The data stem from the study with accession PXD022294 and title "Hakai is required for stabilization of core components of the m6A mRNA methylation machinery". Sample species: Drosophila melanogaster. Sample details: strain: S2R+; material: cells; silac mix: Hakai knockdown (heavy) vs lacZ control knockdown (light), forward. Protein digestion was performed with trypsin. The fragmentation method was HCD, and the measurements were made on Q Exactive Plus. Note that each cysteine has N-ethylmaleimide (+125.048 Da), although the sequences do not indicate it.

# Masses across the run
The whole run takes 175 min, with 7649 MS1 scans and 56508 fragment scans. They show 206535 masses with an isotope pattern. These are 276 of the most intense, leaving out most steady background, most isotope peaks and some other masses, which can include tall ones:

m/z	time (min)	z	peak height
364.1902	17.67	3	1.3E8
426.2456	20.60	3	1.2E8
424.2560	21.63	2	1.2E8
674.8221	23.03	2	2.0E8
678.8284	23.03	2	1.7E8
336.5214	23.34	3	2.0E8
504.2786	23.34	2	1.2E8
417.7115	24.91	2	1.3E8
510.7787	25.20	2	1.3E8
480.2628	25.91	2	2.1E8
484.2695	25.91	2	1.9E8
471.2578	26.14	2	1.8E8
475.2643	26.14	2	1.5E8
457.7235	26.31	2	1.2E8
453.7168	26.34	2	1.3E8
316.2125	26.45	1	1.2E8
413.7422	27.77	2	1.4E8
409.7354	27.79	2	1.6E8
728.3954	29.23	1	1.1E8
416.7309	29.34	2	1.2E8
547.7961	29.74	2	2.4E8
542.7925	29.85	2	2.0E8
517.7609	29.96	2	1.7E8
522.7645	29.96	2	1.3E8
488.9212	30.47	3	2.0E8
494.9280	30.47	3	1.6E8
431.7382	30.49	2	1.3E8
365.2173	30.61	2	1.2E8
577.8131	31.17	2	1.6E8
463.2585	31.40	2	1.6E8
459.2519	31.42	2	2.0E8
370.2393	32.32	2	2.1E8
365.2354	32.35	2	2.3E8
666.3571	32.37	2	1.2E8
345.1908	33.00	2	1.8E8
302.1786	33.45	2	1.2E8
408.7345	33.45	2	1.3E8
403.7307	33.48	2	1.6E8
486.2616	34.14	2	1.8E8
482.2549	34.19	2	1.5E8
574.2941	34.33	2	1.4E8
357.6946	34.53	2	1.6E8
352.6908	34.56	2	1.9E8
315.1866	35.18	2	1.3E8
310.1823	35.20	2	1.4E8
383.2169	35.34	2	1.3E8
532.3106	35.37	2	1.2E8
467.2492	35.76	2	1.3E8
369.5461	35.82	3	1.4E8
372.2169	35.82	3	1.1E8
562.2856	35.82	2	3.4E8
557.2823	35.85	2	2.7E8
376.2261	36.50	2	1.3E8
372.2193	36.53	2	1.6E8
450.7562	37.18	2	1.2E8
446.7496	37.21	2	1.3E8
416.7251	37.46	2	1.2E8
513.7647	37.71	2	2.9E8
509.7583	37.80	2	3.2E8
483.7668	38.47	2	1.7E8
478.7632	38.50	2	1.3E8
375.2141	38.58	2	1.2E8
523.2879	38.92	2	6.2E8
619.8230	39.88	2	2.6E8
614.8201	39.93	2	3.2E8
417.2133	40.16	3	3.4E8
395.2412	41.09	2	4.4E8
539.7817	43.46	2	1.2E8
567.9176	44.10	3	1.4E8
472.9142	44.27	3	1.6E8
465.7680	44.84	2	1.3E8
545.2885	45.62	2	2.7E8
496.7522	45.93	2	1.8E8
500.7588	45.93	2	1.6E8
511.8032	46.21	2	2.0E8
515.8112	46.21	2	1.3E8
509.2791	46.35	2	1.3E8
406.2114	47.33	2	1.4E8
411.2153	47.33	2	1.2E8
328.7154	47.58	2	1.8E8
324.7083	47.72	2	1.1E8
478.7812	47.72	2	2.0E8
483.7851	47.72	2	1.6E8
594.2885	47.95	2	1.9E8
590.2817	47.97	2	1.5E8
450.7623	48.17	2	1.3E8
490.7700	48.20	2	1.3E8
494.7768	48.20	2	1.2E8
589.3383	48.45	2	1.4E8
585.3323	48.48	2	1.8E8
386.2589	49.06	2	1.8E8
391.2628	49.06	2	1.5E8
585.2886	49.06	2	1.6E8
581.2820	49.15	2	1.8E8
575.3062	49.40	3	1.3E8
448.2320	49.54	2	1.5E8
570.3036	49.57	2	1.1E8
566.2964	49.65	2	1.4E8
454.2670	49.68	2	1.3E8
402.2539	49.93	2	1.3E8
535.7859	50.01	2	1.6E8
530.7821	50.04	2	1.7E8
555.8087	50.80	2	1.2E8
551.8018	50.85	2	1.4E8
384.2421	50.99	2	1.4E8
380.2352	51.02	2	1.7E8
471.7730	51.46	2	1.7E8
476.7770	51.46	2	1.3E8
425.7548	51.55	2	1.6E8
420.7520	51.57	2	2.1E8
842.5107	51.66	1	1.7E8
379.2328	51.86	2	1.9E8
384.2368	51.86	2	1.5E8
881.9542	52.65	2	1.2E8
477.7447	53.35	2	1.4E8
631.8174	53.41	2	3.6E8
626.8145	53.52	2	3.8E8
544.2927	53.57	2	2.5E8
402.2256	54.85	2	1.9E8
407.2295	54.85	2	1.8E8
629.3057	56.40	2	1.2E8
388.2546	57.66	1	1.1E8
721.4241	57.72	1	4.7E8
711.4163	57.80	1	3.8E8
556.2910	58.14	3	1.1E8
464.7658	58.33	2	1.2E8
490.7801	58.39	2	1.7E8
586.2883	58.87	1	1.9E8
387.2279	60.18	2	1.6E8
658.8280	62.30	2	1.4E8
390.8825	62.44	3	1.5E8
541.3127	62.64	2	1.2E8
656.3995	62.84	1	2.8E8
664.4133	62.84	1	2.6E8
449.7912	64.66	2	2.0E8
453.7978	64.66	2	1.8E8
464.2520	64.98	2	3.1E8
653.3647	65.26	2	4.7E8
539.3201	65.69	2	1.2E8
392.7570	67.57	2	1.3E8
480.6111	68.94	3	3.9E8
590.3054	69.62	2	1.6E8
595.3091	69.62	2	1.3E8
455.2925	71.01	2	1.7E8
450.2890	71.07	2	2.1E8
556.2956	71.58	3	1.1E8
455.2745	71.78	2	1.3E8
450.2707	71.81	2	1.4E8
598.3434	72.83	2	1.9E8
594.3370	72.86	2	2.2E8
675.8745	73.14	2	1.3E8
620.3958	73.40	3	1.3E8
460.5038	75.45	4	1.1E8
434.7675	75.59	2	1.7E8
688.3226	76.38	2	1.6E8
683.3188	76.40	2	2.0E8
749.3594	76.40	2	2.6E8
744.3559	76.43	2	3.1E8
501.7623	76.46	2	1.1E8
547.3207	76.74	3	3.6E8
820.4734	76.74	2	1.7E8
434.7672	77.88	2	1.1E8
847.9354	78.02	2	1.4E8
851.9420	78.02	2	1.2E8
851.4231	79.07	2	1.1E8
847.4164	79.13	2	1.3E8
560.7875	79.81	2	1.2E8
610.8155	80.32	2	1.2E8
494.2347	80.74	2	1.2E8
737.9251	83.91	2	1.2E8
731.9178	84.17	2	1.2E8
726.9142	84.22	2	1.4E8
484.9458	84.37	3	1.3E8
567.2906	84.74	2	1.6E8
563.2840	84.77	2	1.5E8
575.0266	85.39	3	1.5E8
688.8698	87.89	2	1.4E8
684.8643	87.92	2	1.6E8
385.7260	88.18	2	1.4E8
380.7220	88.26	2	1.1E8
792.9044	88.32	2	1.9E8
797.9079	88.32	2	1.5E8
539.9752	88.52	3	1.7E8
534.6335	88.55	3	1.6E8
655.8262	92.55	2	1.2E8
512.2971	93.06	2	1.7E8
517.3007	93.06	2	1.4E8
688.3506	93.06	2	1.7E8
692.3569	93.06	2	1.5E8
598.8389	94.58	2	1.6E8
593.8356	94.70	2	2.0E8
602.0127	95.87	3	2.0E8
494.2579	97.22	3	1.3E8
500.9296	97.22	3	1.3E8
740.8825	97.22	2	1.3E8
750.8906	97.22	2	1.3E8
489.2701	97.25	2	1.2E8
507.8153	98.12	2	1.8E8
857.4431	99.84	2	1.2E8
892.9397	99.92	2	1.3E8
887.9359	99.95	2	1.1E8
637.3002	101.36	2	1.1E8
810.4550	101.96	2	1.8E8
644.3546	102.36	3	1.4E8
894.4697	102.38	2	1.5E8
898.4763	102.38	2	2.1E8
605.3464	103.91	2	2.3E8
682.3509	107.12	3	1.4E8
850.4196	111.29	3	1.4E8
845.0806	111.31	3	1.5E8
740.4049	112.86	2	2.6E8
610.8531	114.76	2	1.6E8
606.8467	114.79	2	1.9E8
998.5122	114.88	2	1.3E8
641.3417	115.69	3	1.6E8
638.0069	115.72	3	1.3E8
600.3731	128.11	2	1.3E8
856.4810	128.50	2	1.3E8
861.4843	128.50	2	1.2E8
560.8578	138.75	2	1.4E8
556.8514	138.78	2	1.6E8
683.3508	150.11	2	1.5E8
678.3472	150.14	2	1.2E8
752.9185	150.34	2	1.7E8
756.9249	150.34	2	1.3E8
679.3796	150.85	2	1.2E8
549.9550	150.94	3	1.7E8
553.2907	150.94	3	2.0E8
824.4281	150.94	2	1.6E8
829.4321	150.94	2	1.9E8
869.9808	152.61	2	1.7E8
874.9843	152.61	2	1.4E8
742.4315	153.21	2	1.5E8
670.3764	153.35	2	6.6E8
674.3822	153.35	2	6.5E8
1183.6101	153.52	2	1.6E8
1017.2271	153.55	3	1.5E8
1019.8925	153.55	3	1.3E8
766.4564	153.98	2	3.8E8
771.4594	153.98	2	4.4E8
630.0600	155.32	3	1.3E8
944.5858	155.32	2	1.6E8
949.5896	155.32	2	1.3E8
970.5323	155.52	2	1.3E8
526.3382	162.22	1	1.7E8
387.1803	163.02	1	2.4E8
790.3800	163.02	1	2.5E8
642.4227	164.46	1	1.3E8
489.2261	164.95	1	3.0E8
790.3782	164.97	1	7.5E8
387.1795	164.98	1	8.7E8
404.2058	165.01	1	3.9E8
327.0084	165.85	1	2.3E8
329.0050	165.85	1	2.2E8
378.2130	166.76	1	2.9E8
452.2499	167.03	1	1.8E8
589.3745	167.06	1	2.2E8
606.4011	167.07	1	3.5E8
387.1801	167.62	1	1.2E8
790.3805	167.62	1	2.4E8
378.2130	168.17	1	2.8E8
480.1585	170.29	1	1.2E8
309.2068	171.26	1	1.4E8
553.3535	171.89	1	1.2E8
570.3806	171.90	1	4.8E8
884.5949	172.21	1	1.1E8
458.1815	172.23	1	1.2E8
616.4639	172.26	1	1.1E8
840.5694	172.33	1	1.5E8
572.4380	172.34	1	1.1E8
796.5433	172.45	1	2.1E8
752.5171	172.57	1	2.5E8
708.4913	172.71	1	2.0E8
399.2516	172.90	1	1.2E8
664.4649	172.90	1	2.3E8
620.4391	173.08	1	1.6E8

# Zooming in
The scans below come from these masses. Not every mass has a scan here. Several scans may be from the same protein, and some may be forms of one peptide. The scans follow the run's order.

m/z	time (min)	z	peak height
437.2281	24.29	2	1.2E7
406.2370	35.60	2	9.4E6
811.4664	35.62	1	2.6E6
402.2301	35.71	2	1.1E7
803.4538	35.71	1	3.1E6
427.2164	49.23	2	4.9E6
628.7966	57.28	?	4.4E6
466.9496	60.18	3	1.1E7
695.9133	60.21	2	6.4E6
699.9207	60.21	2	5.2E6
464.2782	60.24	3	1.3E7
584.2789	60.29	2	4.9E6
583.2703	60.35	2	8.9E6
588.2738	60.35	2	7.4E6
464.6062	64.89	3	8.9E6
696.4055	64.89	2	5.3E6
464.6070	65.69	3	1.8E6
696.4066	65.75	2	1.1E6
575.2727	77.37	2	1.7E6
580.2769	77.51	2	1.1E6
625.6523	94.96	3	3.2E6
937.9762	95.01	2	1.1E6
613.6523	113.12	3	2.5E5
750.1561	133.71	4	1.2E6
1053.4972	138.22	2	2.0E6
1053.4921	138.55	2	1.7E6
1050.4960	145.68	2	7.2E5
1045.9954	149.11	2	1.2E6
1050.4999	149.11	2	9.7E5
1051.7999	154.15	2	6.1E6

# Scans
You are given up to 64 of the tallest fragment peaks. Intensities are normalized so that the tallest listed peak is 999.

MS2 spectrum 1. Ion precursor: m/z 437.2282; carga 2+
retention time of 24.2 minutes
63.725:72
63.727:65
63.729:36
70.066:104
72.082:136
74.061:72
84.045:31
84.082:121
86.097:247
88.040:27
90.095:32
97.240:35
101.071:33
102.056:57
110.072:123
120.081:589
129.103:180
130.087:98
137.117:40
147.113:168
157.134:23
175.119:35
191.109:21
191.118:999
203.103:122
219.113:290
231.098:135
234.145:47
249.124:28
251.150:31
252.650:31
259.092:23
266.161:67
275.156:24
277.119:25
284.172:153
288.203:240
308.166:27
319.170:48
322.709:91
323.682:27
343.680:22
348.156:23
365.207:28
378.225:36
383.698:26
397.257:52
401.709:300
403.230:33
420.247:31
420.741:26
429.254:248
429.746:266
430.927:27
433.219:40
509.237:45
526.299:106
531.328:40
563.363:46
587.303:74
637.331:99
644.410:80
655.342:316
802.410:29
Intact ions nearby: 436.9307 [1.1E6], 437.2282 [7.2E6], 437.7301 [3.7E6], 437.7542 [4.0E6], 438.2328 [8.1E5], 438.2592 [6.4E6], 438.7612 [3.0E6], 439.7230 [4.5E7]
Ion assignments: {"147.113": "y(1)", "284.172": "y(2)", "397.257": "y(3)", "526.299": "y(4)", "655.342": "y(5)", "802.410": "y(6)", "401.709": "y(6)++", "219.113": "b(2)", "348.156": "b(3)", "129.103": "y(1)-H2O", "130.087": "y(1)-NH3", "266.161": "y(2)-H2O", "637.331": "y(5)-H2O", "319.170": "y(5)-H2O++", "191.118": "a(2)", "231.098": "internal EE-CO", "249.124": "internal FE-CO", "251.150": "internal IH", "259.092": "internal EE", "277.119": "internal FE", "509.237": "internal EEIH", "84.045": "imm. E-H2O", "84.082": "imm. K-NH3", "86.097": "imm. L/I", "102.056": "imm. E", "110.072": "imm. H", "120.081": "imm. F"}
Proposed peptide: AFEEIHK (99%)
Source protein: RE12073p (Trabd, Q9VG01)

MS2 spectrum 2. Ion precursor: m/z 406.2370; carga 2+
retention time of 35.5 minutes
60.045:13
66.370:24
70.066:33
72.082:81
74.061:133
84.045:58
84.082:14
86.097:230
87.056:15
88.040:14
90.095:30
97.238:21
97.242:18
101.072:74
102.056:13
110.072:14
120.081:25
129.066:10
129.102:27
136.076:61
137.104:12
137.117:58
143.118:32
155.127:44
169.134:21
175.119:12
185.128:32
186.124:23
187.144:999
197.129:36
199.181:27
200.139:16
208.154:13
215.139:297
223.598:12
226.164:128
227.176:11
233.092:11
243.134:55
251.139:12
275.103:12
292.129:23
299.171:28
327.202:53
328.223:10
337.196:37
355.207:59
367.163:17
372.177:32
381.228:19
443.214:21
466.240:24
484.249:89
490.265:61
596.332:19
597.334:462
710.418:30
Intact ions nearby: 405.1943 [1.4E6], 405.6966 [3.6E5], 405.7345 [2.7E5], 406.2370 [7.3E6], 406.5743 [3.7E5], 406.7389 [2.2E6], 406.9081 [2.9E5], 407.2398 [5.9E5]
Ion assignments: {"155.127": "y(1)", "226.164": "y(2)", "355.207": "y(3)", "484.249": "y(4)", "597.334": "y(5)", "299.171": "y(5)++", "710.418": "y(6)", "215.139": "b(2)", "328.223": "b(3)", "137.117": "y(1)-H2O", "208.154": "y(2)-H2O", "337.196": "y(3)-H2O", "466.240": "y(4)-H2O", "197.129": "b(2)-H2O", "74.061": "a(1)", "187.144": "a(2)", "199.181": "internal LL-CO", "227.176": "internal LL", "243.134": "internal LE", "372.177": "internal LEE", "443.214": "internal LEEA", "84.045": "imm. E-H2O", "86.097": "imm. L/I", "102.056": "imm. E"}
Proposed peptide: TLLEEAK[Label:13C(6)15N(2)] (99%)
Source protein: RE12073p (Trabd, Q9VG01)

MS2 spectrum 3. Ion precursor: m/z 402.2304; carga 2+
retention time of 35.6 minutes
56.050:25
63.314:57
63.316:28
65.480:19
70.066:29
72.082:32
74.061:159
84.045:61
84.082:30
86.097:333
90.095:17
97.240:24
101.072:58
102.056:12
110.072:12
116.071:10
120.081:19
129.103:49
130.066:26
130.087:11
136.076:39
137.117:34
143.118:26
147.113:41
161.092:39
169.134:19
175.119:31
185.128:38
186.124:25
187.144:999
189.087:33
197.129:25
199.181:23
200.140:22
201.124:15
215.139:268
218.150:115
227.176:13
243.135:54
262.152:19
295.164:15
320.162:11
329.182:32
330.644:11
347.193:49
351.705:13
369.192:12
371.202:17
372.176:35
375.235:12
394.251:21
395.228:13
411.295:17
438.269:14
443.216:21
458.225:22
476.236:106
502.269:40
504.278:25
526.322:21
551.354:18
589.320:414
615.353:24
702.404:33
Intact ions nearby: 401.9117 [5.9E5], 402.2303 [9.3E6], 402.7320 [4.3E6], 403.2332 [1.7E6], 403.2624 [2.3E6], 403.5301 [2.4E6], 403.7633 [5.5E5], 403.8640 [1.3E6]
Against scan 2, this peptide measures about 8.01 Da lighter. Shared peaks include that scan's b(2). Moved by the same mass: scan 2's y(1) to 147.113, y(2) to 218.150, y(3) to 347.193, y(4) to 476.236, y(5) to 589.320.
Ion assignments: {"147.113": "y(1)", "218.150": "y(2)", "347.193": "y(3)", "476.236": "y(4)", "589.320": "y(5)", "295.164": "y(5)++", "702.404": "y(6)", "351.705": "y(6)++", "215.139": "b(2)", "129.103": "y(1)-H2O", "130.087": "y(1)-NH3", "200.140": "y(2)-H2O", "201.124": "y(2)-NH3", "329.182": "y(3)-H2O", "458.225": "y(4)-H2O", "197.129": "b(2)-H2O", "74.061": "a(1)", "187.144": "a(2)", "199.181": "internal LL-CO", "227.176": "internal LL", "243.135": "internal LE", "372.176": "internal LEE", "443.216": "internal LEEA", "84.045": "imm. E-H2O", "84.082": "imm. K-NH3", "86.097": "imm. L/I", "102.056": "imm. E"}
Proposed peptide: TLLEEAK (99%)
Source protein: RE12073p (Trabd, Q9VG01)

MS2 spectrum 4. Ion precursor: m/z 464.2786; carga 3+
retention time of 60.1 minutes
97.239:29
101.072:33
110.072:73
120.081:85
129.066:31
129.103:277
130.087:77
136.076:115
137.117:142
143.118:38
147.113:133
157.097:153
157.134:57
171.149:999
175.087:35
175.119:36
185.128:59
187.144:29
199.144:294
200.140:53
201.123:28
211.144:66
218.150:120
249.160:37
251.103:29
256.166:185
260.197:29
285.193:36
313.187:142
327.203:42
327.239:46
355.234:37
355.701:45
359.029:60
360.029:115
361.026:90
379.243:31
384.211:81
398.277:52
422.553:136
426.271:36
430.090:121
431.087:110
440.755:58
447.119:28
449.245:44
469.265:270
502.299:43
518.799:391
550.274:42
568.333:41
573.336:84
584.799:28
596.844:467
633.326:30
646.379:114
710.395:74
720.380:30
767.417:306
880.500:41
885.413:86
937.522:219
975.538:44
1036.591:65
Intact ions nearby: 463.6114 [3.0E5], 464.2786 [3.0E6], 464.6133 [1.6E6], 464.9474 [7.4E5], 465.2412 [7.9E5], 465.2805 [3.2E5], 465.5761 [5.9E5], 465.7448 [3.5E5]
Ion assignments: {"147.113": "y(1)", "218.150": "y(2)", "502.299": "y(5)", "573.336": "y(6)", "710.395": "y(7)", "355.701": "y(7)++", "767.417": "y(8)", "384.211": "y(8)++", "880.500": "y(9)", "440.755": "y(9)++", "937.522": "y(10)", "469.265": "y(10)++", "1036.591": "y(11)", "518.799": "y(11)++", "568.333": "y(12)++", "596.844": "y(13)++", "646.379": "y(14)++", "199.144": "b(2)", "256.166": "b(3)", "355.234": "b(4)", "129.103": "y(1)-H2O", "130.087": "y(1)-NH3", "200.140": "y(2)-H2O", "201.123": "y(2)-NH3", "171.149": "a(2)", "327.239": "a(4)", "157.097": "internal VG", "157.134": "internal IA-CO", "185.128": "internal IA", "313.187": "internal GVVG", "327.203": "internal VGIG", "110.072": "imm. H"}
Proposed peptide: VVGVVGIGHANGIAK (99%)
Source protein: RE12073p (Trabd, Q9VG01)

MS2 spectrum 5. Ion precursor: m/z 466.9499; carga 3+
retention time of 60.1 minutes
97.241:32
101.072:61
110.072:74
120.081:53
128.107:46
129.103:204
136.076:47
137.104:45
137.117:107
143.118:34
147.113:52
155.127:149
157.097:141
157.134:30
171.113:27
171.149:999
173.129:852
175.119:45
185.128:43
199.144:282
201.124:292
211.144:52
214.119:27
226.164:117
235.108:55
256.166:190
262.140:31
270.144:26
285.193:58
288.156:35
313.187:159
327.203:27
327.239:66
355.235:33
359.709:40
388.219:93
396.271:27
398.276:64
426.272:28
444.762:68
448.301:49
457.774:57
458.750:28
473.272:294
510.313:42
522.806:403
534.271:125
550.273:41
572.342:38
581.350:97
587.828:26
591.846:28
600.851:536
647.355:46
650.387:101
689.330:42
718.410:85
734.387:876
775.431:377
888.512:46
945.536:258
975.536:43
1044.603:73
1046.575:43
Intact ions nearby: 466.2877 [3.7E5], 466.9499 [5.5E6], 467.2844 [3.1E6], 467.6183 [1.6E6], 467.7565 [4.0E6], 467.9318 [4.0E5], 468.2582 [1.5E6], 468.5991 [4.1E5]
Against scan 4, the neutral mass is about 8.01 Da heavier. Recurring here: that scan's b(2), b(3) and b(4). Moved by the same mass: scan 4's y(1) to 155.127, y(2) to 226.164, y(5) to 510.313, y(6) to 581.350, y(7) to 718.410.
Ion assignments: {"155.127": "y(1)", "226.164": "y(2)", "396.271": "y(4)", "510.313": "y(5)", "581.350": "y(6)", "718.410": "y(7)", "359.709": "y(7)++", "775.431": "y(8)", "388.219": "y(8)++", "888.512": "y(9)", "444.762": "y(9)++", "945.536": "y(10)", "473.272": "y(10)++", "1044.603": "y(11)", "522.806": "y(11)++", "572.342": "y(12)++", "600.851": "y(13)++", "650.387": "y(14)++", "199.144": "b(2)", "256.166": "b(3)", "355.235": "b(4)", "137.117": "y(1)-H2O", "171.149": "a(2)", "327.239": "a(4)", "129.103": "internal VG-CO", "143.118": "internal GI-CO", "157.097": "internal VG", "157.134": "internal IA-CO", "171.113": "internal GI", "185.128": "internal IA", "313.187": "internal GVVG", "327.203": "internal VGIG", "110.072": "imm. H"}
Proposed peptide: VVGVVGIGHANGIAK[Label:13C(6)15N(2)] (99%)
Source protein: RE12073p (Trabd, Q9VG01)

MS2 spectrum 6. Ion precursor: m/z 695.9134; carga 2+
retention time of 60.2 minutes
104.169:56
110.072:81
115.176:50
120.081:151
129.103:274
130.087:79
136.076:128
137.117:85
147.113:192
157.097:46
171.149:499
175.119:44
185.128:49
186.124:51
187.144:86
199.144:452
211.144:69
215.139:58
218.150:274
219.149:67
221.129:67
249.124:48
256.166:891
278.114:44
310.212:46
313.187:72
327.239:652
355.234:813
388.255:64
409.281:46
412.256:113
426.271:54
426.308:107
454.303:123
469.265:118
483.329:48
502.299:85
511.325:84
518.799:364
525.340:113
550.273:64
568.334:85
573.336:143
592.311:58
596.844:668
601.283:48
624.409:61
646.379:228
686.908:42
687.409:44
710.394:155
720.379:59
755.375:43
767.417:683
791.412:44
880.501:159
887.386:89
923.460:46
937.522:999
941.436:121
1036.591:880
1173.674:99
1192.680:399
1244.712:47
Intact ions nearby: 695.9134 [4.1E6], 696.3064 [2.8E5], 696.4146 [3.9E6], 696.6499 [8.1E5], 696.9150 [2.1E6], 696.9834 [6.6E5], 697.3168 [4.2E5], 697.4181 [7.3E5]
The same neutral mass as scan 4, in a different charge state and at about the same time. Shared peaks include scan 4's y(9), y(10), y(10)++, y(11), y(11)++, y(12)++, y(13)++ and y(14)++.
Ion assignments: {"147.113": "y(1)", "218.150": "y(2)", "388.255": "y(4)", "502.299": "y(5)", "573.336": "y(6)", "710.394": "y(7)", "767.417": "y(8)", "880.501": "y(9)", "937.522": "y(10)", "469.265": "y(10)++", "1036.591": "y(11)", "518.799": "y(11)++", "568.334": "y(12)++", "1192.680": "y(13)", "596.844": "y(13)++", "646.379": "y(14)++", "199.144": "b(2)", "256.166": "b(3)", "355.234": "b(4)", "454.303": "b(5)", "511.325": "b(6)", "624.409": "b(7)", "1173.674": "b(13)", "1244.712": "b(14)", "129.103": "y(1)-H2O", "130.087": "y(1)-NH3", "171.149": "a(2)", "327.239": "a(4)", "426.308": "a(5)", "483.329": "a(6)", "686.908": "prec-H2O++", "157.097": "internal VG", "185.128": "internal IA", "313.187": "internal GVVG", "110.072": "imm. H", "687.409": "prec-H2O++ isotope"}
Proposed peptide: VVGVVGIGHANGIAK (99%)
Source protein: RE12073p (Trabd, Q9VG01)

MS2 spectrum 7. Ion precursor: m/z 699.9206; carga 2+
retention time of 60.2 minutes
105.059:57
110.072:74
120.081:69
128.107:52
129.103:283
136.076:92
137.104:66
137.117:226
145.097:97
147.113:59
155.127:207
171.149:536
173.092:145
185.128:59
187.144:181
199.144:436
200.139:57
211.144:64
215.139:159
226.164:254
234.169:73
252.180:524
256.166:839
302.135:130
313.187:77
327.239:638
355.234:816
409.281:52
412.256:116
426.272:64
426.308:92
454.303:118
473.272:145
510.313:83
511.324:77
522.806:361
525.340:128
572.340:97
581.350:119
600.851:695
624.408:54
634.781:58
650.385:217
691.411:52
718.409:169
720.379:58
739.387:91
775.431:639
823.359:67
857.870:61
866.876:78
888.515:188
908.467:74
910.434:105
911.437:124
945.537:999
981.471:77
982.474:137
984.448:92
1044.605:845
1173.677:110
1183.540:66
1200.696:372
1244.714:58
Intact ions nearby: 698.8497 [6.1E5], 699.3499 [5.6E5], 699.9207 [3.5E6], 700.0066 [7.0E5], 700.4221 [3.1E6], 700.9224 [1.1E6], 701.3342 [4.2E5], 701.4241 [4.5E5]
Same neutral mass as scan 5, at another charge and at about the same time. Recurring here: that scan's y(9), y(10), y(10)++, y(11), y(11)++, y(12)++, y(13)++ and y(14)++.
Ion assignments: {"155.127": "y(1)", "226.164": "y(2)", "510.313": "y(5)", "581.350": "y(6)", "718.409": "y(7)", "775.431": "y(8)", "888.515": "y(9)", "945.537": "y(10)", "473.272": "y(10)++", "1044.605": "y(11)", "522.806": "y(11)++", "572.340": "y(12)++", "1200.696": "y(13)", "600.851": "y(13)++", "650.385": "y(14)++", "199.144": "b(2)", "256.166": "b(3)", "355.234": "b(4)", "454.303": "b(5)", "511.324": "b(6)", "624.408": "b(7)", "1173.677": "b(13)", "1244.714": "b(14)", "137.117": "y(1)-H2O", "171.149": "a(2)", "327.239": "a(4)", "426.308": "a(5)", "691.411": "prec-NH3++", "185.128": "internal IA", "313.187": "internal GVVG", "110.072": "imm. H"}
Proposed peptide: VVGVVGIGHANGIAK[Label:13C(6)15N(2)] (99%)
Source protein: RE12073p (Trabd, Q9VG01)

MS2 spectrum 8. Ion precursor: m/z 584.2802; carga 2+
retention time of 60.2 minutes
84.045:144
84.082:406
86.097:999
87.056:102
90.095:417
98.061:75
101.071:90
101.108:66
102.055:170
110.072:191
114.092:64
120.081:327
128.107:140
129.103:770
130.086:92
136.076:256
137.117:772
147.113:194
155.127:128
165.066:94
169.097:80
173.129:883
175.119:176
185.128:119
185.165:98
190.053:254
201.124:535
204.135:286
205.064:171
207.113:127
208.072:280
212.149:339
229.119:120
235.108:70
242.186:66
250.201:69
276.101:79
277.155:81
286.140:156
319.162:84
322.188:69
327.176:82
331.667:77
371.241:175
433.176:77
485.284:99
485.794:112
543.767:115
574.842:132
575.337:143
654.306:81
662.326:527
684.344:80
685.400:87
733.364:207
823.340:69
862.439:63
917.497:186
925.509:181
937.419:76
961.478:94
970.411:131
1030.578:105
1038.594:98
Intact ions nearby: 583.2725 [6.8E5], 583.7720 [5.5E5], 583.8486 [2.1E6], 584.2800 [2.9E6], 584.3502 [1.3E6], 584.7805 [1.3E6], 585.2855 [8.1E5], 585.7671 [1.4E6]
Ion assignments: {"175.119": "y(1)", "322.188": "y(2)", "662.326": "y(6)", "331.667": "y(6)++", "733.364": "y(7)", "937.419": "y(9)", "229.119": "b(2)", "286.140": "b(3)", "433.176": "b(4)", "201.124": "a(2)", "276.101": "internal GM[Oxidation]A", "84.045": "imm. E-H2O", "86.097": "imm. L/I", "102.055": "imm. E", "120.081": "imm. F"}
Proposed peptide: DLGM[Oxidation]APGGEFR via the M+2 peak (50%); or another sequence or form (50%)
Source protein: RE12073p (Trabd, Q9VG01), if the peptide is right

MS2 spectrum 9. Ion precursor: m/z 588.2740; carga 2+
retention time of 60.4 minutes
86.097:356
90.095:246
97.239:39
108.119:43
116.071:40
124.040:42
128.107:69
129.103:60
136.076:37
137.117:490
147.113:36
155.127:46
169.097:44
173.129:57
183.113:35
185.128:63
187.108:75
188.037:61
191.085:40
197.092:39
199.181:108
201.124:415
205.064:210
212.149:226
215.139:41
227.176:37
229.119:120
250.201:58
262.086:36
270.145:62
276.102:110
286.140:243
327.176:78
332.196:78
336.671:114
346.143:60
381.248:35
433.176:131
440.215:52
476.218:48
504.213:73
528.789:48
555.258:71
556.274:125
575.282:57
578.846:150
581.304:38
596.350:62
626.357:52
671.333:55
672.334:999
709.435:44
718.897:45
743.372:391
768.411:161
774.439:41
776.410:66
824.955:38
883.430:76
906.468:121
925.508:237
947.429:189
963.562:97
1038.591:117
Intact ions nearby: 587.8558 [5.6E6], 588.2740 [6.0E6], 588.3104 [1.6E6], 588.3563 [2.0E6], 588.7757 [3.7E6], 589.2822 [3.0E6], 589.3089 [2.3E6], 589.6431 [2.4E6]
Ion assignments: {"185.128": "y(1)", "332.196": "y(2)", "575.282": "y(5)", "672.334": "y(6)", "336.671": "y(6)++", "743.372": "y(7)", "947.429": "y(9)", "229.119": "b(2)", "286.140": "b(3)", "433.176": "b(4)", "504.213": "b(5)", "883.430": "y(9)-CH4SO", "440.215": "b(5)-CH4SO", "201.124": "a(2)", "476.218": "a(5)", "556.274": "prec-CH4SO++", "169.097": "internal AP", "205.064": "internal GM[Oxidation]", "276.102": "internal GM[Oxidation]A", "86.097": "imm. L/I"}
Proposed peptide: DLGM[Oxidation]APGGEFR[Label:13C(6)15N(4)] (99%)
Source protein: RE12073p (Trabd, Q9VG01)

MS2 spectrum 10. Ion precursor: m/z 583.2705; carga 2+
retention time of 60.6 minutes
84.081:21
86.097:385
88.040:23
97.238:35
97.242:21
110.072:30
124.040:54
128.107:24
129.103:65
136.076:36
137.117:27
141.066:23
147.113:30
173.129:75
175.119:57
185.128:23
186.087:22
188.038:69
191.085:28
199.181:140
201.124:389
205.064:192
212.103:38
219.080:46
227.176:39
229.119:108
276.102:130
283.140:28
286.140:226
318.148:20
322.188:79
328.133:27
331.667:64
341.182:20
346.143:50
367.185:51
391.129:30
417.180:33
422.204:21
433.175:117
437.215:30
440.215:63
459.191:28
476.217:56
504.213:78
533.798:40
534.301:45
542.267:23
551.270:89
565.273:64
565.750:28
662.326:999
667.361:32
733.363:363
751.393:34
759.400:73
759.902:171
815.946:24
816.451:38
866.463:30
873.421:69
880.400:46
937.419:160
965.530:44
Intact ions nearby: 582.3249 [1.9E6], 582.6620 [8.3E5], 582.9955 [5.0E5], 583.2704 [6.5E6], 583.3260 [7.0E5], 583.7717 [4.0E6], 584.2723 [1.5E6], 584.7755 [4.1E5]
Compared with scan 9, the neutral mass is about 10.01 Da lighter. Recurring here: scan 9's b(2), b(3), b(4) and b(5). Shifted by that mass, divided by the ion's charge: scan 9's y(1) to 175.119, y(2) to 322.188, y(5) to 565.273, y(6) to 662.326, y(6)++ to 331.667.
Ion assignments: {"175.119": "y(1)", "322.188": "y(2)", "565.273": "y(5)", "283.140": "y(5)++", "662.326": "y(6)", "331.667": "y(6)++", "733.363": "y(7)", "367.185": "y(7)++", "880.400": "y(8)", "937.419": "y(9)", "229.119": "b(2)", "286.140": "b(3)", "433.175": "b(4)", "504.213": "b(5)", "873.421": "y(9)-CH4SO", "440.215": "b(5)-CH4SO", "88.040": "a(1)", "201.124": "a(2)", "476.217": "a(5)", "551.270": "prec-CH4SO++", "191.085": "internal M[Oxidation]A-CO", "205.064": "internal GM[Oxidation]", "212.103": "internal PGG", "219.080": "internal M[Oxidation]A", "276.102": "internal GM[Oxidation]A", "318.148": "internal LGM[Oxidation]", "86.097": "imm. L/I"}
Proposed peptide: DLGM[Oxidation]APGGEFR (99%)
Source protein: RE12073p (Trabd, Q9VG01)

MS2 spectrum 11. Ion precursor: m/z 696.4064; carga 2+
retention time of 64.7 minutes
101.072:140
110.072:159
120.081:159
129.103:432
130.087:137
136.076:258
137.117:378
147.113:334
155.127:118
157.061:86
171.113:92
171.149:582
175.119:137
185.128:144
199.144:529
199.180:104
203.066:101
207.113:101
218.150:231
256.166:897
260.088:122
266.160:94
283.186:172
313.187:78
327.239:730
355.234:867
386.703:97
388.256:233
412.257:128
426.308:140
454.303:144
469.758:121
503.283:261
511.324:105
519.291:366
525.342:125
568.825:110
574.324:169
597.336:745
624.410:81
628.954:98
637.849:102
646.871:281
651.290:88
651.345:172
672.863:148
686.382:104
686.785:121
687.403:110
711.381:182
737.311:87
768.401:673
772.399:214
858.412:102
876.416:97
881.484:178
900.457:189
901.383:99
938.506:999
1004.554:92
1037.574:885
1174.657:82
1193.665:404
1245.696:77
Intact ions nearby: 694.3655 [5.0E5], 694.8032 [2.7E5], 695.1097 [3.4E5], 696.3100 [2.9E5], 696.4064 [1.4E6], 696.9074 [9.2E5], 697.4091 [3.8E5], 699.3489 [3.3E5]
Relative to scan 4, this peptide measures about 0.98 Da heavier. The peaks in common include that scan's b(2), b(3), b(4), y(1) and y(2). Moved by the same mass: scan 4's y(5) to 503.283, y(6) to 574.324, y(7) to 711.381, y(8) to 768.401, y(9) to 881.484.
Ion assignments: {"147.113": "y(1)", "218.150": "y(2)", "388.256": "y(4)", "503.283": "y(5)", "574.324": "y(6)", "711.381": "y(7)", "768.401": "y(8)", "881.484": "y(9)", "938.506": "y(10)", "469.758": "y(10)++", "1037.574": "y(11)", "519.291": "y(11)++", "568.825": "y(12)++", "1193.665": "y(13)", "597.336": "y(13)++", "646.871": "y(14)++", "199.144": "b(2)", "256.166": "b(3)", "355.234": "b(4)", "454.303": "b(5)", "511.324": "b(6)", "624.410": "b(7)", "1004.554": "b(11)", "1174.657": "b(13)", "1245.696": "b(14)", "129.103": "y(1)-H2O", "130.087": "y(1)-NH3", "171.149": "a(2)", "327.239": "a(4)", "426.308": "a(5)", "687.403": "prec-H2O++", "171.113": "internal GI", "185.128": "internal IA", "313.187": "internal GVVG", "110.072": "imm. H"}
Proposed peptide: VVGVVGIGHAN[Deamidated]GIAK (99%)
Source protein: RE12073p (Trabd, Q9VG01)

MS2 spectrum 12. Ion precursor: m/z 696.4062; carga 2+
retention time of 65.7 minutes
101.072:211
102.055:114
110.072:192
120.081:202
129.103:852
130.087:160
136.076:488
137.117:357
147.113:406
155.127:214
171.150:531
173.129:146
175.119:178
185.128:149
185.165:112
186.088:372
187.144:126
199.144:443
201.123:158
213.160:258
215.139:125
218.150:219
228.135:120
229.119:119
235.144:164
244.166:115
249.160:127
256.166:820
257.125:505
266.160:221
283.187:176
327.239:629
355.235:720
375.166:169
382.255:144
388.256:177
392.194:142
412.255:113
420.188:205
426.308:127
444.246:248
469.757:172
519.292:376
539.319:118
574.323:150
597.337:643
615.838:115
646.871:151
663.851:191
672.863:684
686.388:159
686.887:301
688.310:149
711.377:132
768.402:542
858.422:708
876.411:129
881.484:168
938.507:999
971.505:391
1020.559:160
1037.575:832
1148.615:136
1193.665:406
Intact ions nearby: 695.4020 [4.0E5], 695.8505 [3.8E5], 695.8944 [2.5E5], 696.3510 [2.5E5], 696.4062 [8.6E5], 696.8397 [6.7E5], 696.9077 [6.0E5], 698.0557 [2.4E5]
Same precursor as scan 11. The peaks in common include that scan's y(9), y(10), y(10)++, y(11), y(11)++, y(13), y(13)++ and y(14)++.
Ion assignments: {"147.113": "y(1)", "218.150": "y(2)", "388.256": "y(4)", "574.323": "y(6)", "711.377": "y(7)", "768.402": "y(8)", "881.484": "y(9)", "938.507": "y(10)", "469.757": "y(10)++", "1037.575": "y(11)", "519.292": "y(11)++", "1193.665": "y(13)", "597.337": "y(13)++", "646.871": "y(14)++", "199.144": "b(2)", "256.166": "b(3)", "355.235": "b(4)", "129.103": "y(1)-H2O", "130.087": "y(1)-NH3", "201.123": "y(2)-NH3", "171.150": "a(2)", "327.239": "a(4)", "185.128": "internal IA", "228.135": "internal GIG", "110.072": "imm. H"}
Proposed peptide: VVGVVGIGHAN[Deamidated]GIAK (95%)
Source protein: RE12073p (Trabd, Q9VG01)

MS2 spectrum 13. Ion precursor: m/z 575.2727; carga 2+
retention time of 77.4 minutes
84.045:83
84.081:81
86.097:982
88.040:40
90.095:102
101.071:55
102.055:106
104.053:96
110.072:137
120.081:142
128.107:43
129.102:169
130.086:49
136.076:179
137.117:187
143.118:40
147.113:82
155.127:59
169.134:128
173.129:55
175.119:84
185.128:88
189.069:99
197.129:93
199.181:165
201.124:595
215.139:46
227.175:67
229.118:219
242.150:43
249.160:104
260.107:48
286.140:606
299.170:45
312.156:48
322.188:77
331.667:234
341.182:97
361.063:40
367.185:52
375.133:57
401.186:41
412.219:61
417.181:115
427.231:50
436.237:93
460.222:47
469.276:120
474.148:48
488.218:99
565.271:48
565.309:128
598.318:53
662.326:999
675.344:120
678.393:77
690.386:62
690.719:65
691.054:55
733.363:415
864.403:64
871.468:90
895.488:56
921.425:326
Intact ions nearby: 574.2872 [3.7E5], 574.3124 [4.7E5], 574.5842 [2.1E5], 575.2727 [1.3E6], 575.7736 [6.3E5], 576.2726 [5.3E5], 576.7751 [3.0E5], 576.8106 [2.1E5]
Relative to scan 10, the neutral mass is about 16.00 Da lighter. The peaks in common include that scan's b(3), y(1), y(2), y(5), y(6), y(6)++, y(7) and y(7)++. Moved by the same mass: scan 10's b(4) to 417.181, b(5) to 488.218, y(8) to 864.403, y(9) to 921.425.
Ion assignments: {"175.119": "y(1)", "322.188": "y(2)", "565.271": "y(5)", "662.326": "y(6)", "331.667": "y(6)++", "733.363": "y(7)", "367.185": "y(7)++", "864.403": "y(8)", "921.425": "y(9)", "229.118": "b(2)", "286.140": "b(3)", "417.181": "b(4)", "488.218": "b(5)", "88.040": "a(1)", "201.124": "a(2)", "460.222": "a(5)", "189.069": "internal GM", "260.107": "internal GMA", "84.045": "imm. E-H2O", "86.097": "imm. L/I", "102.055": "imm. E", "104.053": "imm. M", "120.081": "imm. F"}
Proposed peptide: DLGMAPGGEFR (99%)
Source protein: RE12073p (Trabd, Q9VG01)

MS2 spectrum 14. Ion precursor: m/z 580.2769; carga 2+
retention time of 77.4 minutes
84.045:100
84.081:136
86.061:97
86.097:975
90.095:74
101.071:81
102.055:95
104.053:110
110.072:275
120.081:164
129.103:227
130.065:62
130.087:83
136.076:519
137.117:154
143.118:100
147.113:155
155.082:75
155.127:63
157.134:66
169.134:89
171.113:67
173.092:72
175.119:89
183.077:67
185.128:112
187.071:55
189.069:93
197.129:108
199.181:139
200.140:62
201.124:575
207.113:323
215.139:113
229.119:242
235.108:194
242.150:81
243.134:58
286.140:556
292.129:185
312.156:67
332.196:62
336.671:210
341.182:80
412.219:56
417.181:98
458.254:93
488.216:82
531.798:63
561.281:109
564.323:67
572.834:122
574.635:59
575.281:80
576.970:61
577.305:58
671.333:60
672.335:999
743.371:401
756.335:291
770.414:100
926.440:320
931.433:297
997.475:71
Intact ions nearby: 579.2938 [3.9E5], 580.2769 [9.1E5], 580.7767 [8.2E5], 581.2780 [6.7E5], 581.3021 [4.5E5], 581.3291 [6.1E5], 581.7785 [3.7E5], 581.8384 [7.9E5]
Relative to scan 13, this peptide measures about 10.01 Da heavier. Recurring here: scan 13's b(2), b(3), b(4) and b(5). Shifted by that mass, divided by the ion's charge: scan 13's y(1) to 185.128, y(2) to 332.196, y(5) to 575.281, y(6) to 672.335, y(6)++ to 336.671.
Ion assignments: {"185.128": "y(1)", "332.196": "y(2)", "575.281": "y(5)", "672.335": "y(6)", "336.671": "y(6)++", "743.371": "y(7)", "931.433": "y(9)", "229.119": "b(2)", "286.140": "b(3)", "417.181": "b(4)", "488.216": "b(5)", "201.124": "a(2)", "143.118": "internal LG-CO", "155.082": "internal PG", "171.113": "internal LG", "187.071": "internal GE", "189.069": "internal GM", "84.045": "imm. E-H2O", "86.097": "imm. L/I", "102.055": "imm. E", "104.053": "imm. M", "120.081": "imm. F"}
Proposed peptide: DLGMAPGGEFR[Label:13C(6)15N(4)] (99%)
Source protein: RE12073p (Trabd, Q9VG01)

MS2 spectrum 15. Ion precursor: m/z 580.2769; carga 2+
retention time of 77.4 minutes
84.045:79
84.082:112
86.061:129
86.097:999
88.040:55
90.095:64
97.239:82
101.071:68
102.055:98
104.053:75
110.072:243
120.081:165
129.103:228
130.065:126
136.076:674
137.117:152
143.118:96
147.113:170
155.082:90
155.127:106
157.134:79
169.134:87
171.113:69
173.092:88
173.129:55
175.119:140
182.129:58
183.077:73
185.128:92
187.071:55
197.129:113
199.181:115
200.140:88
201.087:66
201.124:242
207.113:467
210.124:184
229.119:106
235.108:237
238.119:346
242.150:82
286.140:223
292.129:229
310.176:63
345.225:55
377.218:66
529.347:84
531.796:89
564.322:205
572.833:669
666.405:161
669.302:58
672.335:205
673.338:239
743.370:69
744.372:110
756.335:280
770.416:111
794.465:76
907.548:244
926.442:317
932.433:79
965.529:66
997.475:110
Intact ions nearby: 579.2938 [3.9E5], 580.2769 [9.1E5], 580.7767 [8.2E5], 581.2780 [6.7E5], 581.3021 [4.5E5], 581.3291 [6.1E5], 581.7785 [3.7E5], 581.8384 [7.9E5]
The same precursor as scan 14 and at about the same time. Shared peaks include scan 14's b(2), b(3), y(1), y(6) and y(7).
Ion assignments: {"185.128": "y(1)", "672.335": "y(6)", "743.370": "y(7)", "229.119": "b(2)", "286.140": "b(3)", "88.040": "a(1)", "201.124": "a(2)", "84.045": "imm. E-H2O", "86.097": "imm. L/I", "102.055": "imm. E", "104.053": "imm. M", "120.081": "imm. F"}
Proposed peptide: DLGMAPGGEFR[Label:13C(6)15N(4)] (65%); or another sequence or form (35%)
Source protein: RE12073p (Trabd, Q9VG01), if the peptide is right

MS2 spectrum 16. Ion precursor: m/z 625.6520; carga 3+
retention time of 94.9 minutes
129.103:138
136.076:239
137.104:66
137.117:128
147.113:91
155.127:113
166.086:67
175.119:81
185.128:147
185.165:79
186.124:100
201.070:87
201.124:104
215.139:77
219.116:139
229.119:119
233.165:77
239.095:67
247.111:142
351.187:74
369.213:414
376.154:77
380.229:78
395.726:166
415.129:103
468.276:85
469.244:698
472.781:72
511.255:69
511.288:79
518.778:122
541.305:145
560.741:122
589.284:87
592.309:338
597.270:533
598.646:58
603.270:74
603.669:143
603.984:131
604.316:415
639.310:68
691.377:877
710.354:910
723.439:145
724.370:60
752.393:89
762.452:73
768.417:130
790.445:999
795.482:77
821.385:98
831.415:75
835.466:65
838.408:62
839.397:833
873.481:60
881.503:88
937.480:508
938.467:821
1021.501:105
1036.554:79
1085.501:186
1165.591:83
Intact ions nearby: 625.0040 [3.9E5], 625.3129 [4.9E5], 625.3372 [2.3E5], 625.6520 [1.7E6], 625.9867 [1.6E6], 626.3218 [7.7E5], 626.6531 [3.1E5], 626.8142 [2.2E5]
Ion assignments: {"185.128": "y(1)", "369.213": "y(3)", "597.270": "y(4)", "710.354": "y(5)", "839.397": "y(6)", "938.467": "y(7)", "1085.501": "y(8)", "831.415": "y(13)++", "380.229": "b(3)", "592.309": "b(5)", "691.377": "b(6)", "790.445": "b(7)", "395.726": "b(7)++", "937.480": "b(8)", "469.244": "b(8)++", "1036.554": "b(9)", "518.778": "b(9)++", "1165.591": "b(10)", "821.385": "y(6)-H2O", "1021.501": "y(8)-CH4SO", "873.481": "b(8)-CH4SO", "186.124": "a(2)", "762.452": "a(7)", "604.316": "prec-CH4SO+++", "201.124": "internal VE-CO", "219.116": "internal VM[Oxidation]-CO", "229.119": "internal VE", "247.111": "internal VM[Oxidation]", "376.154": "internal M[Oxidation]VE"}
Proposed peptide: NVR[Label:13C(6)15N(4)]PDVVM[Oxidation]VELCPSR[Label:13C(6)15N(4)] (99%)
Source protein: RE12073p (Trabd, Q9VG01)

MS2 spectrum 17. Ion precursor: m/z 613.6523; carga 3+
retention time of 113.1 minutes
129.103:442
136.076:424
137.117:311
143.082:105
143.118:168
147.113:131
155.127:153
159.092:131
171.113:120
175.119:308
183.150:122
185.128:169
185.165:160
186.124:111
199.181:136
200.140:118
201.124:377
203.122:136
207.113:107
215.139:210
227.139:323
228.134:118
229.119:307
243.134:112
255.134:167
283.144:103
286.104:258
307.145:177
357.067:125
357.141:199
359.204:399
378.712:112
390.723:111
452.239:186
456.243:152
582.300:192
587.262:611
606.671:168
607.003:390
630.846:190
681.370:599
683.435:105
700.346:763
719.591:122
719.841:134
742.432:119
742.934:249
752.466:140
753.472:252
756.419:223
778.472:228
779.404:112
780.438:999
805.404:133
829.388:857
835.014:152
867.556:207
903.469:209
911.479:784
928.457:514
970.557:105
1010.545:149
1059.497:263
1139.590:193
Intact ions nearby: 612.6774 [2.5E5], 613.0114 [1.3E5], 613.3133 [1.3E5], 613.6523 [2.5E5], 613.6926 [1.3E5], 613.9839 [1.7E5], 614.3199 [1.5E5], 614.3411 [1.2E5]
Ion assignments: {"175.119": "y(1)", "359.204": "y(3)", "587.262": "y(4)", "700.346": "y(5)", "829.388": "y(6)", "928.457": "y(7)", "1059.497": "y(8)", "582.300": "b(5)", "681.370": "b(6)", "780.438": "b(7)", "390.723": "b(7)++", "911.479": "b(8)", "456.243": "b(8)++", "1010.545": "b(9)", "1139.590": "b(10)", "186.124": "a(2)", "201.124": "internal VE-CO", "215.139": "internal EL-CO", "229.119": "internal VE", "243.134": "internal EL"}
Proposed peptide: NVRPDVVMVELCPSR (90%)
Source protein: RE12073p (Trabd, Q9VG01)

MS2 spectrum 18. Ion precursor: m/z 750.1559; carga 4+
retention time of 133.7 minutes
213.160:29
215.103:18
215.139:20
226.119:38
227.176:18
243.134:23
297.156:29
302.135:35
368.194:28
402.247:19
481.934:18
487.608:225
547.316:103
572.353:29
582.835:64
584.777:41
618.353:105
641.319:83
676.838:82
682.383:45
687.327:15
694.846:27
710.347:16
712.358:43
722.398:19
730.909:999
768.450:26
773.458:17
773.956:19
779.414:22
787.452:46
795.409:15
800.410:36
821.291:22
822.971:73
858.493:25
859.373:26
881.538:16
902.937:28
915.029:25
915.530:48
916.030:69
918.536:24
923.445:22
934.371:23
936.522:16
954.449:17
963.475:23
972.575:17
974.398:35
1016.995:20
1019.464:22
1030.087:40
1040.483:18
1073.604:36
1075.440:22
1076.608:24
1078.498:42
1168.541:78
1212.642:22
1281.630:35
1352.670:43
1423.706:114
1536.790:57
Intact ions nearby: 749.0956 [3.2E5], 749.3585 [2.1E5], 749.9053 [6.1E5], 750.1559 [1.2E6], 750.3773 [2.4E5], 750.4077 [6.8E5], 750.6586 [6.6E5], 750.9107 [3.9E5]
Ion assignments: {"547.316": "y(10)++", "582.835": "y(11)++", "618.353": "y(12)++", "682.383": "y(13)++", "730.909": "y(14)++", "487.608": "y(14)+++", "787.452": "y(15)++", "822.971": "y(16)++", "858.493": "y(17)++", "915.029": "y(18)++", "215.103": "b(2)", "1040.483": "b(8)", "1168.541": "b(9)", "584.777": "b(9)++", "1281.630": "b(10)", "641.319": "b(10)++", "1352.670": "b(11)", "676.838": "b(11)++", "1423.706": "b(12)", "712.358": "b(12)++", "1536.790": "b(13)", "1076.608": "y(10)-NH3", "722.398": "y(14)-NH3++", "226.119": "internal PQ", "297.156": "internal PQA", "368.194": "internal PQAA", "915.530": "y(18)++ isotope", "916.030": "y(18)++ 2nd isotope"}
Proposed peptide: DVFLCHSLQLAALPQAAPGGQQVRPVR via the M+1 peak (90%)
Source protein: RE12073p (Trabd, Q9VG01)

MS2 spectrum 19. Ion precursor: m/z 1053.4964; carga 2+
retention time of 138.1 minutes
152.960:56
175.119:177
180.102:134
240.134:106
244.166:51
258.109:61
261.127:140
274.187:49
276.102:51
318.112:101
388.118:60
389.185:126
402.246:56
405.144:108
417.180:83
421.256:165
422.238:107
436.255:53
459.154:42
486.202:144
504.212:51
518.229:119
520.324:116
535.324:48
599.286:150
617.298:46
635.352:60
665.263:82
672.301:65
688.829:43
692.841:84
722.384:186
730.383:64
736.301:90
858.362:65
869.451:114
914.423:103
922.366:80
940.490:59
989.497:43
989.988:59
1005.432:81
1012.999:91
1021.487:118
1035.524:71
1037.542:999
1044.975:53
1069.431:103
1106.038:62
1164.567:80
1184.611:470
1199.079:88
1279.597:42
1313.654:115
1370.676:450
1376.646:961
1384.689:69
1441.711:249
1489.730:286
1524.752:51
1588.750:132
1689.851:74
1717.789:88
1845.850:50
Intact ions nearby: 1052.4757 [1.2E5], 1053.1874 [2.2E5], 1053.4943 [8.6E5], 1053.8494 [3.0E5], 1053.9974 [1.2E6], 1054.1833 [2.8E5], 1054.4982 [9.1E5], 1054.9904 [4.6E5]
Ion assignments: {"175.119": "y(1)", "274.187": "y(2)", "421.256": "y(3)", "520.324": "y(4)", "635.352": "y(5)", "722.384": "y(6)", "869.451": "y(7)", "940.490": "y(8)", "1037.542": "y(9)", "1184.611": "y(10)", "1313.654": "y(11)", "1370.676": "y(12)", "1441.711": "y(13)", "1588.750": "y(14)", "1717.789": "y(15)", "1845.850": "y(16)", "261.127": "b(2)", "389.185": "b(3)", "518.229": "b(4)", "665.263": "b(5)", "736.301": "b(6)", "922.366": "b(8)", "1069.431": "b(9)", "1524.752": "y(14)-CH4SO", "914.423": "y(16)-H2O++", "672.301": "b(6)-CH4SO", "858.362": "b(8)-CH4SO", "1005.432": "b(9)-CH4SO", "1021.487": "prec-CH4SO++", "1044.975": "prec-NH3++", "258.109": "internal QE", "276.102": "internal M[Oxidation]Q", "405.144": "internal M[Oxidation]QE", "617.298": "internal PAFSDV"}
Proposed peptide: LM[Oxidation]QEM[Oxidation]AGEFPAFSDVFVR (90%)
Source protein: RE12073p (Trabd, Q9VG01)

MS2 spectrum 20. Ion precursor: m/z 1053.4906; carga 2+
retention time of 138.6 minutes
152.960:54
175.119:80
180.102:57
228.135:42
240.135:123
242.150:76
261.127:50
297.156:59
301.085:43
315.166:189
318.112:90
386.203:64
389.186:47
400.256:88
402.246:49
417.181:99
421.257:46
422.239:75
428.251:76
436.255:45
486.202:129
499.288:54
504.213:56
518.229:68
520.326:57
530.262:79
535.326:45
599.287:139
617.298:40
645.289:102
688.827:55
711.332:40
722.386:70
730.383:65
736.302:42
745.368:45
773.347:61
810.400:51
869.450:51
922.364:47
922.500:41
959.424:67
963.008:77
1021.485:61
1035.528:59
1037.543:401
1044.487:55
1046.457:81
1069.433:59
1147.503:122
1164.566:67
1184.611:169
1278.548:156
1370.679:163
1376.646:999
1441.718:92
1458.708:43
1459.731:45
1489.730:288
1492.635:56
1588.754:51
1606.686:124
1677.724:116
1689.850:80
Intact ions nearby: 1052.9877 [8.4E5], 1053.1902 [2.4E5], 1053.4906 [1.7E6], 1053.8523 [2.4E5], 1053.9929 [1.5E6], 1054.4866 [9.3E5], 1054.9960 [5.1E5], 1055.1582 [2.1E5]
Same precursor as scan 19 and at about the same time. Shared peaks include scan 19's y(4), y(6), y(7), y(9), y(10), y(12), y(13) and y(14).
Ion assignments: {"175.119": "y(1)", "421.257": "y(3)", "520.326": "y(4)", "722.386": "y(6)", "869.450": "y(7)", "1037.543": "y(9)", "1184.611": "y(10)", "1370.679": "y(12)", "1441.718": "y(13)", "1588.754": "y(14)", "261.127": "b(2)", "389.186": "b(3)", "518.229": "b(4)", "736.302": "b(6)", "922.364": "b(8)", "1069.433": "b(9)", "1021.485": "prec-CH4SO++", "1044.487": "prec-H2O++", "617.298": "internal PAFSDV"}
Proposed peptide: LM[Oxidation]QEM[Oxidation]AGEFPAFSDVFVR (99%)
Source protein: RE12073p (Trabd, Q9VG01)

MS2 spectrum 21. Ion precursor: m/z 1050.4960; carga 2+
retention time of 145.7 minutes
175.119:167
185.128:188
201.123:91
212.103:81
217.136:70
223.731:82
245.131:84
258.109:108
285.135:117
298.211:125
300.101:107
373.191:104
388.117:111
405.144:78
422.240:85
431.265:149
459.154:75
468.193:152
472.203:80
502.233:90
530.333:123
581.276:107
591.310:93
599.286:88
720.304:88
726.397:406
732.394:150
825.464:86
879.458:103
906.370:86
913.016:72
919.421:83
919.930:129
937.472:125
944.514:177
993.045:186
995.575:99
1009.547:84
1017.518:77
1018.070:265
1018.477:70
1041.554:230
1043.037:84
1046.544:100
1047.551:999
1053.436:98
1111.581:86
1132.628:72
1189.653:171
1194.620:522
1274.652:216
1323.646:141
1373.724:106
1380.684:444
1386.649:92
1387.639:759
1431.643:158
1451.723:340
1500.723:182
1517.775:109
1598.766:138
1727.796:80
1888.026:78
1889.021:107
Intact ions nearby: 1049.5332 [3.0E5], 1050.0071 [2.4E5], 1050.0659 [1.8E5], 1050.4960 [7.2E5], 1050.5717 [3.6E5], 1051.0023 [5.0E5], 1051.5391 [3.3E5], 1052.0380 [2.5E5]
Ion assignments: {"185.128": "y(1)", "431.265": "y(3)", "530.333": "y(4)", "732.394": "y(6)", "879.458": "y(7)", "1047.551": "y(9)", "1194.620": "y(10)", "1380.684": "y(12)", "1451.723": "y(13)", "1598.766": "y(14)", "1727.796": "y(15)", "245.131": "b(2)", "373.191": "b(3)", "502.233": "b(4)", "720.304": "b(6)", "906.370": "b(8)", "1053.436": "b(9)", "919.421": "y(16)-H2O++", "217.136": "a(2)", "258.109": "internal QE", "405.144": "internal QEM[Oxidation]", "919.930": "y(16)-H2O++ isotope"}
Proposed peptide: LMQEM[Oxidation]AGEFPAFSDVFVR[Label:13C(6)15N(4)] (99%)
Source protein: RE12073p (Trabd, Q9VG01)

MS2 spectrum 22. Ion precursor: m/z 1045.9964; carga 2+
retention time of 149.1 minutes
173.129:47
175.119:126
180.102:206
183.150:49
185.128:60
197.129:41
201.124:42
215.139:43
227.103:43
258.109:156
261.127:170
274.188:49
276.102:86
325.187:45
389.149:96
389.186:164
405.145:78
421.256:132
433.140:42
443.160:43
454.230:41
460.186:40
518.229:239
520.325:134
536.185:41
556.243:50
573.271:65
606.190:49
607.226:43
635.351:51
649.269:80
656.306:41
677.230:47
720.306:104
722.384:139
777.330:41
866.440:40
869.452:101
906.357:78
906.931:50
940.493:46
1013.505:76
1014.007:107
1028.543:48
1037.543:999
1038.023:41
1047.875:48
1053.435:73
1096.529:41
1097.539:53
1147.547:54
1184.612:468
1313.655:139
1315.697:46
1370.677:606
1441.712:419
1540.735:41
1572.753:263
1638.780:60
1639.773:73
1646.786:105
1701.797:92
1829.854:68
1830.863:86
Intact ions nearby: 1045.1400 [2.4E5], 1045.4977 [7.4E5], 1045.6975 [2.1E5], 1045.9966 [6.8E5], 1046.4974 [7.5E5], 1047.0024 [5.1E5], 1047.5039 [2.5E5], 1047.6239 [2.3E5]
Ion assignments: {"175.119": "y(1)", "274.188": "y(2)", "421.256": "y(3)", "520.325": "y(4)", "635.351": "y(5)", "722.384": "y(6)", "869.452": "y(7)", "940.493": "y(8)", "1037.543": "y(9)", "1184.612": "y(10)", "1313.655": "y(11)", "1370.677": "y(12)", "1441.712": "y(13)", "1572.753": "y(14)", "1701.797": "y(15)", "1829.854": "y(16)", "261.127": "b(2)", "389.186": "b(3)", "518.229": "b(4)", "649.269": "b(5)", "720.306": "b(6)", "777.330": "b(7)", "1053.435": "b(9)", "197.129": "b(2)-CH4SO", "325.187": "b(3)-CH4SO", "454.230": "b(4)-CH4SO", "656.306": "b(6)-CH4SO", "258.109": "internal QE", "276.102": "internal M[Oxidation]Q", "389.149": "internal QEM", "405.145": "internal M[Oxidation]QE", "460.186": "internal QEMA", "536.185": "internal M[Oxidation]QEM", "1830.863": "y(16) isotope"}
Proposed peptide: LM[Oxidation]QEMAGEFPAFSDVFVR via the M+1 peak (99%)
Source protein: RE12073p (Trabd, Q9VG01)

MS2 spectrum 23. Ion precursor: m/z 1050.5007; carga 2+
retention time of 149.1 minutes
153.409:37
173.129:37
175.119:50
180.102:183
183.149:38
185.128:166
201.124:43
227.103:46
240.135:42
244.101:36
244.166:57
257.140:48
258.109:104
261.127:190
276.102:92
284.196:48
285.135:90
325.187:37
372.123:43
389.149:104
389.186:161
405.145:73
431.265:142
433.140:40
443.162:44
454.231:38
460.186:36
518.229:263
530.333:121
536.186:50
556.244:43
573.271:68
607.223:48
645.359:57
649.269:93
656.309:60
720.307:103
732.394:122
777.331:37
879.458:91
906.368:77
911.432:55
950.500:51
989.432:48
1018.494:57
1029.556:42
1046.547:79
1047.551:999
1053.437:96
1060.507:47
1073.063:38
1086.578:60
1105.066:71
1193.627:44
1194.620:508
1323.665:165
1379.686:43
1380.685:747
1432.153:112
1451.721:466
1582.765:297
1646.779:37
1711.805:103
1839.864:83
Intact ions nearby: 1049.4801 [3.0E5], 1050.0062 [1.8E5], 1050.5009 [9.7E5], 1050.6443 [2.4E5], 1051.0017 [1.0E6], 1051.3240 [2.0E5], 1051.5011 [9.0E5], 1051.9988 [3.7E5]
The same precursor as scan 21, but 3 min later. A modification may sit on another residue here, which would move the fragments between the two sites. Recurring here: that scan's y(3), y(4), y(6), y(7), y(9), y(10), y(12) and y(13).
Ion assignments: {"185.128": "y(1)", "284.196": "y(2)", "431.265": "y(3)", "530.333": "y(4)", "645.359": "y(5)", "732.394": "y(6)", "879.458": "y(7)", "950.500": "y(8)", "1047.551": "y(9)", "1194.620": "y(10)", "1323.665": "y(11)", "1380.685": "y(12)", "1451.721": "y(13)", "1582.765": "y(14)", "1711.805": "y(15)", "1839.864": "y(16)", "261.127": "b(2)", "389.186": "b(3)", "518.229": "b(4)", "649.269": "b(5)", "720.307": "b(6)", "777.331": "b(7)", "906.368": "b(8)", "1053.437": "b(9)", "911.432": "y(16)-H2O++", "325.187": "b(3)-CH4SO", "454.231": "b(4)-CH4SO", "656.309": "b(6)-CH4SO", "1018.494": "prec-CH4SO++", "258.109": "internal QE", "276.102": "internal M[Oxidation]Q", "389.149": "internal QEM", "405.145": "internal M[Oxidation]QE", "460.186": "internal QEMA", "536.186": "internal M[Oxidation]QEM"}
Proposed peptide: LM[Oxidation]QEMAGEFPAFSDVFVR[Label:13C(6)15N(4)] (99%)
Source protein: RE12073p (Trabd, Q9VG01)

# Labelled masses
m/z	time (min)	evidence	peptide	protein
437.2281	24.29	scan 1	AFEEIHK	Trabd
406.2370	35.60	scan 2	TLLEEAK[Label:13C(6)15N(2)]	Trabd
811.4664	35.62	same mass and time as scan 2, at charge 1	TLLEEAK[Label:13C(6)15N(2)]	Trabd
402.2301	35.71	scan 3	TLLEEAK	Trabd
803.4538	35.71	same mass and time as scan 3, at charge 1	TLLEEAK	Trabd
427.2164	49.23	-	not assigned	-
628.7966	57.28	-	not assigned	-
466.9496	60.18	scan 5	VVGVVGIGHANGIAK[Label:13C(6)15N(2)]	Trabd
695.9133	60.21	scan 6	VVGVVGIGHANGIAK	Trabd
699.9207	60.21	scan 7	VVGVVGIGHANGIAK[Label:13C(6)15N(2)]	Trabd
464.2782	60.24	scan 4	VVGVVGIGHANGIAK	Trabd
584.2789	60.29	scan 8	DLGM[Oxidation]APGGEFR via the M+2 peak (uncertain)	Trabd, if the peptide is right
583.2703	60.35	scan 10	DLGM[Oxidation]APGGEFR	Trabd
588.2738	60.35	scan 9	DLGM[Oxidation]APGGEFR[Label:13C(6)15N(4)]	Trabd
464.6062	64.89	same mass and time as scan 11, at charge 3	VVGVVGIGHAN[Deamidated]GIAK	Trabd
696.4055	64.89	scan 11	VVGVVGIGHAN[Deamidated]GIAK	Trabd
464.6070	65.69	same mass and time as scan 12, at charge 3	VVGVVGIGHAN[Deamidated]GIAK	Trabd
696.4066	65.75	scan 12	VVGVVGIGHAN[Deamidated]GIAK	Trabd
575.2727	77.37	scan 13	DLGMAPGGEFR	Trabd
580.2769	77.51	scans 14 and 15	DLGMAPGGEFR[Label:13C(6)15N(4)]	Trabd
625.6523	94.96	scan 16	NVR[Label:13C(6)15N(4)]PDVVM[Oxidation]VELCPSR[Label:13C(6)15N(4)]	Trabd
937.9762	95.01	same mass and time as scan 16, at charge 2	NVR[Label:13C(6)15N(4)]PDVVM[Oxidation]VELCPSR[Label:13C(6)15N(4)]	Trabd
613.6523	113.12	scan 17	NVRPDVVMVELCPSR	Trabd
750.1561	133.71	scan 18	DVFLCHSLQLAALPQAAPGGQQVRPVR via the M+1 peak	Trabd
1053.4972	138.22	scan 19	LM[Oxidation]QEM[Oxidation]AGEFPAFSDVFVR	Trabd
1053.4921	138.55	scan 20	LM[Oxidation]QEM[Oxidation]AGEFPAFSDVFVR	Trabd
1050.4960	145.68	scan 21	LMQEM[Oxidation]AGEFPAFSDVFVR[Label:13C(6)15N(4)]	Trabd
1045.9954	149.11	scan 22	LM[Oxidation]QEMAGEFPAFSDVFVR via the M+1 peak	Trabd
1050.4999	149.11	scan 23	LM[Oxidation]QEMAGEFPAFSDVFVR[Label:13C(6)15N(4)]	Trabd
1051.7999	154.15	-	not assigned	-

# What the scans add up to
- Scans 1, 2, 3, 4, 5, 6, 7, 9, 10, 11, 12, 13, 14, 16, 17, 18, 19, 20, 21, 22 and 23: 7 peptides of RE12073p (Trabd, Q9VG01). These scans cover residues 275-289, 299-305, 340-350, 352-358, 417-434 and 437-478 of its 532 residues. Scans 8 and 15 may belong here too.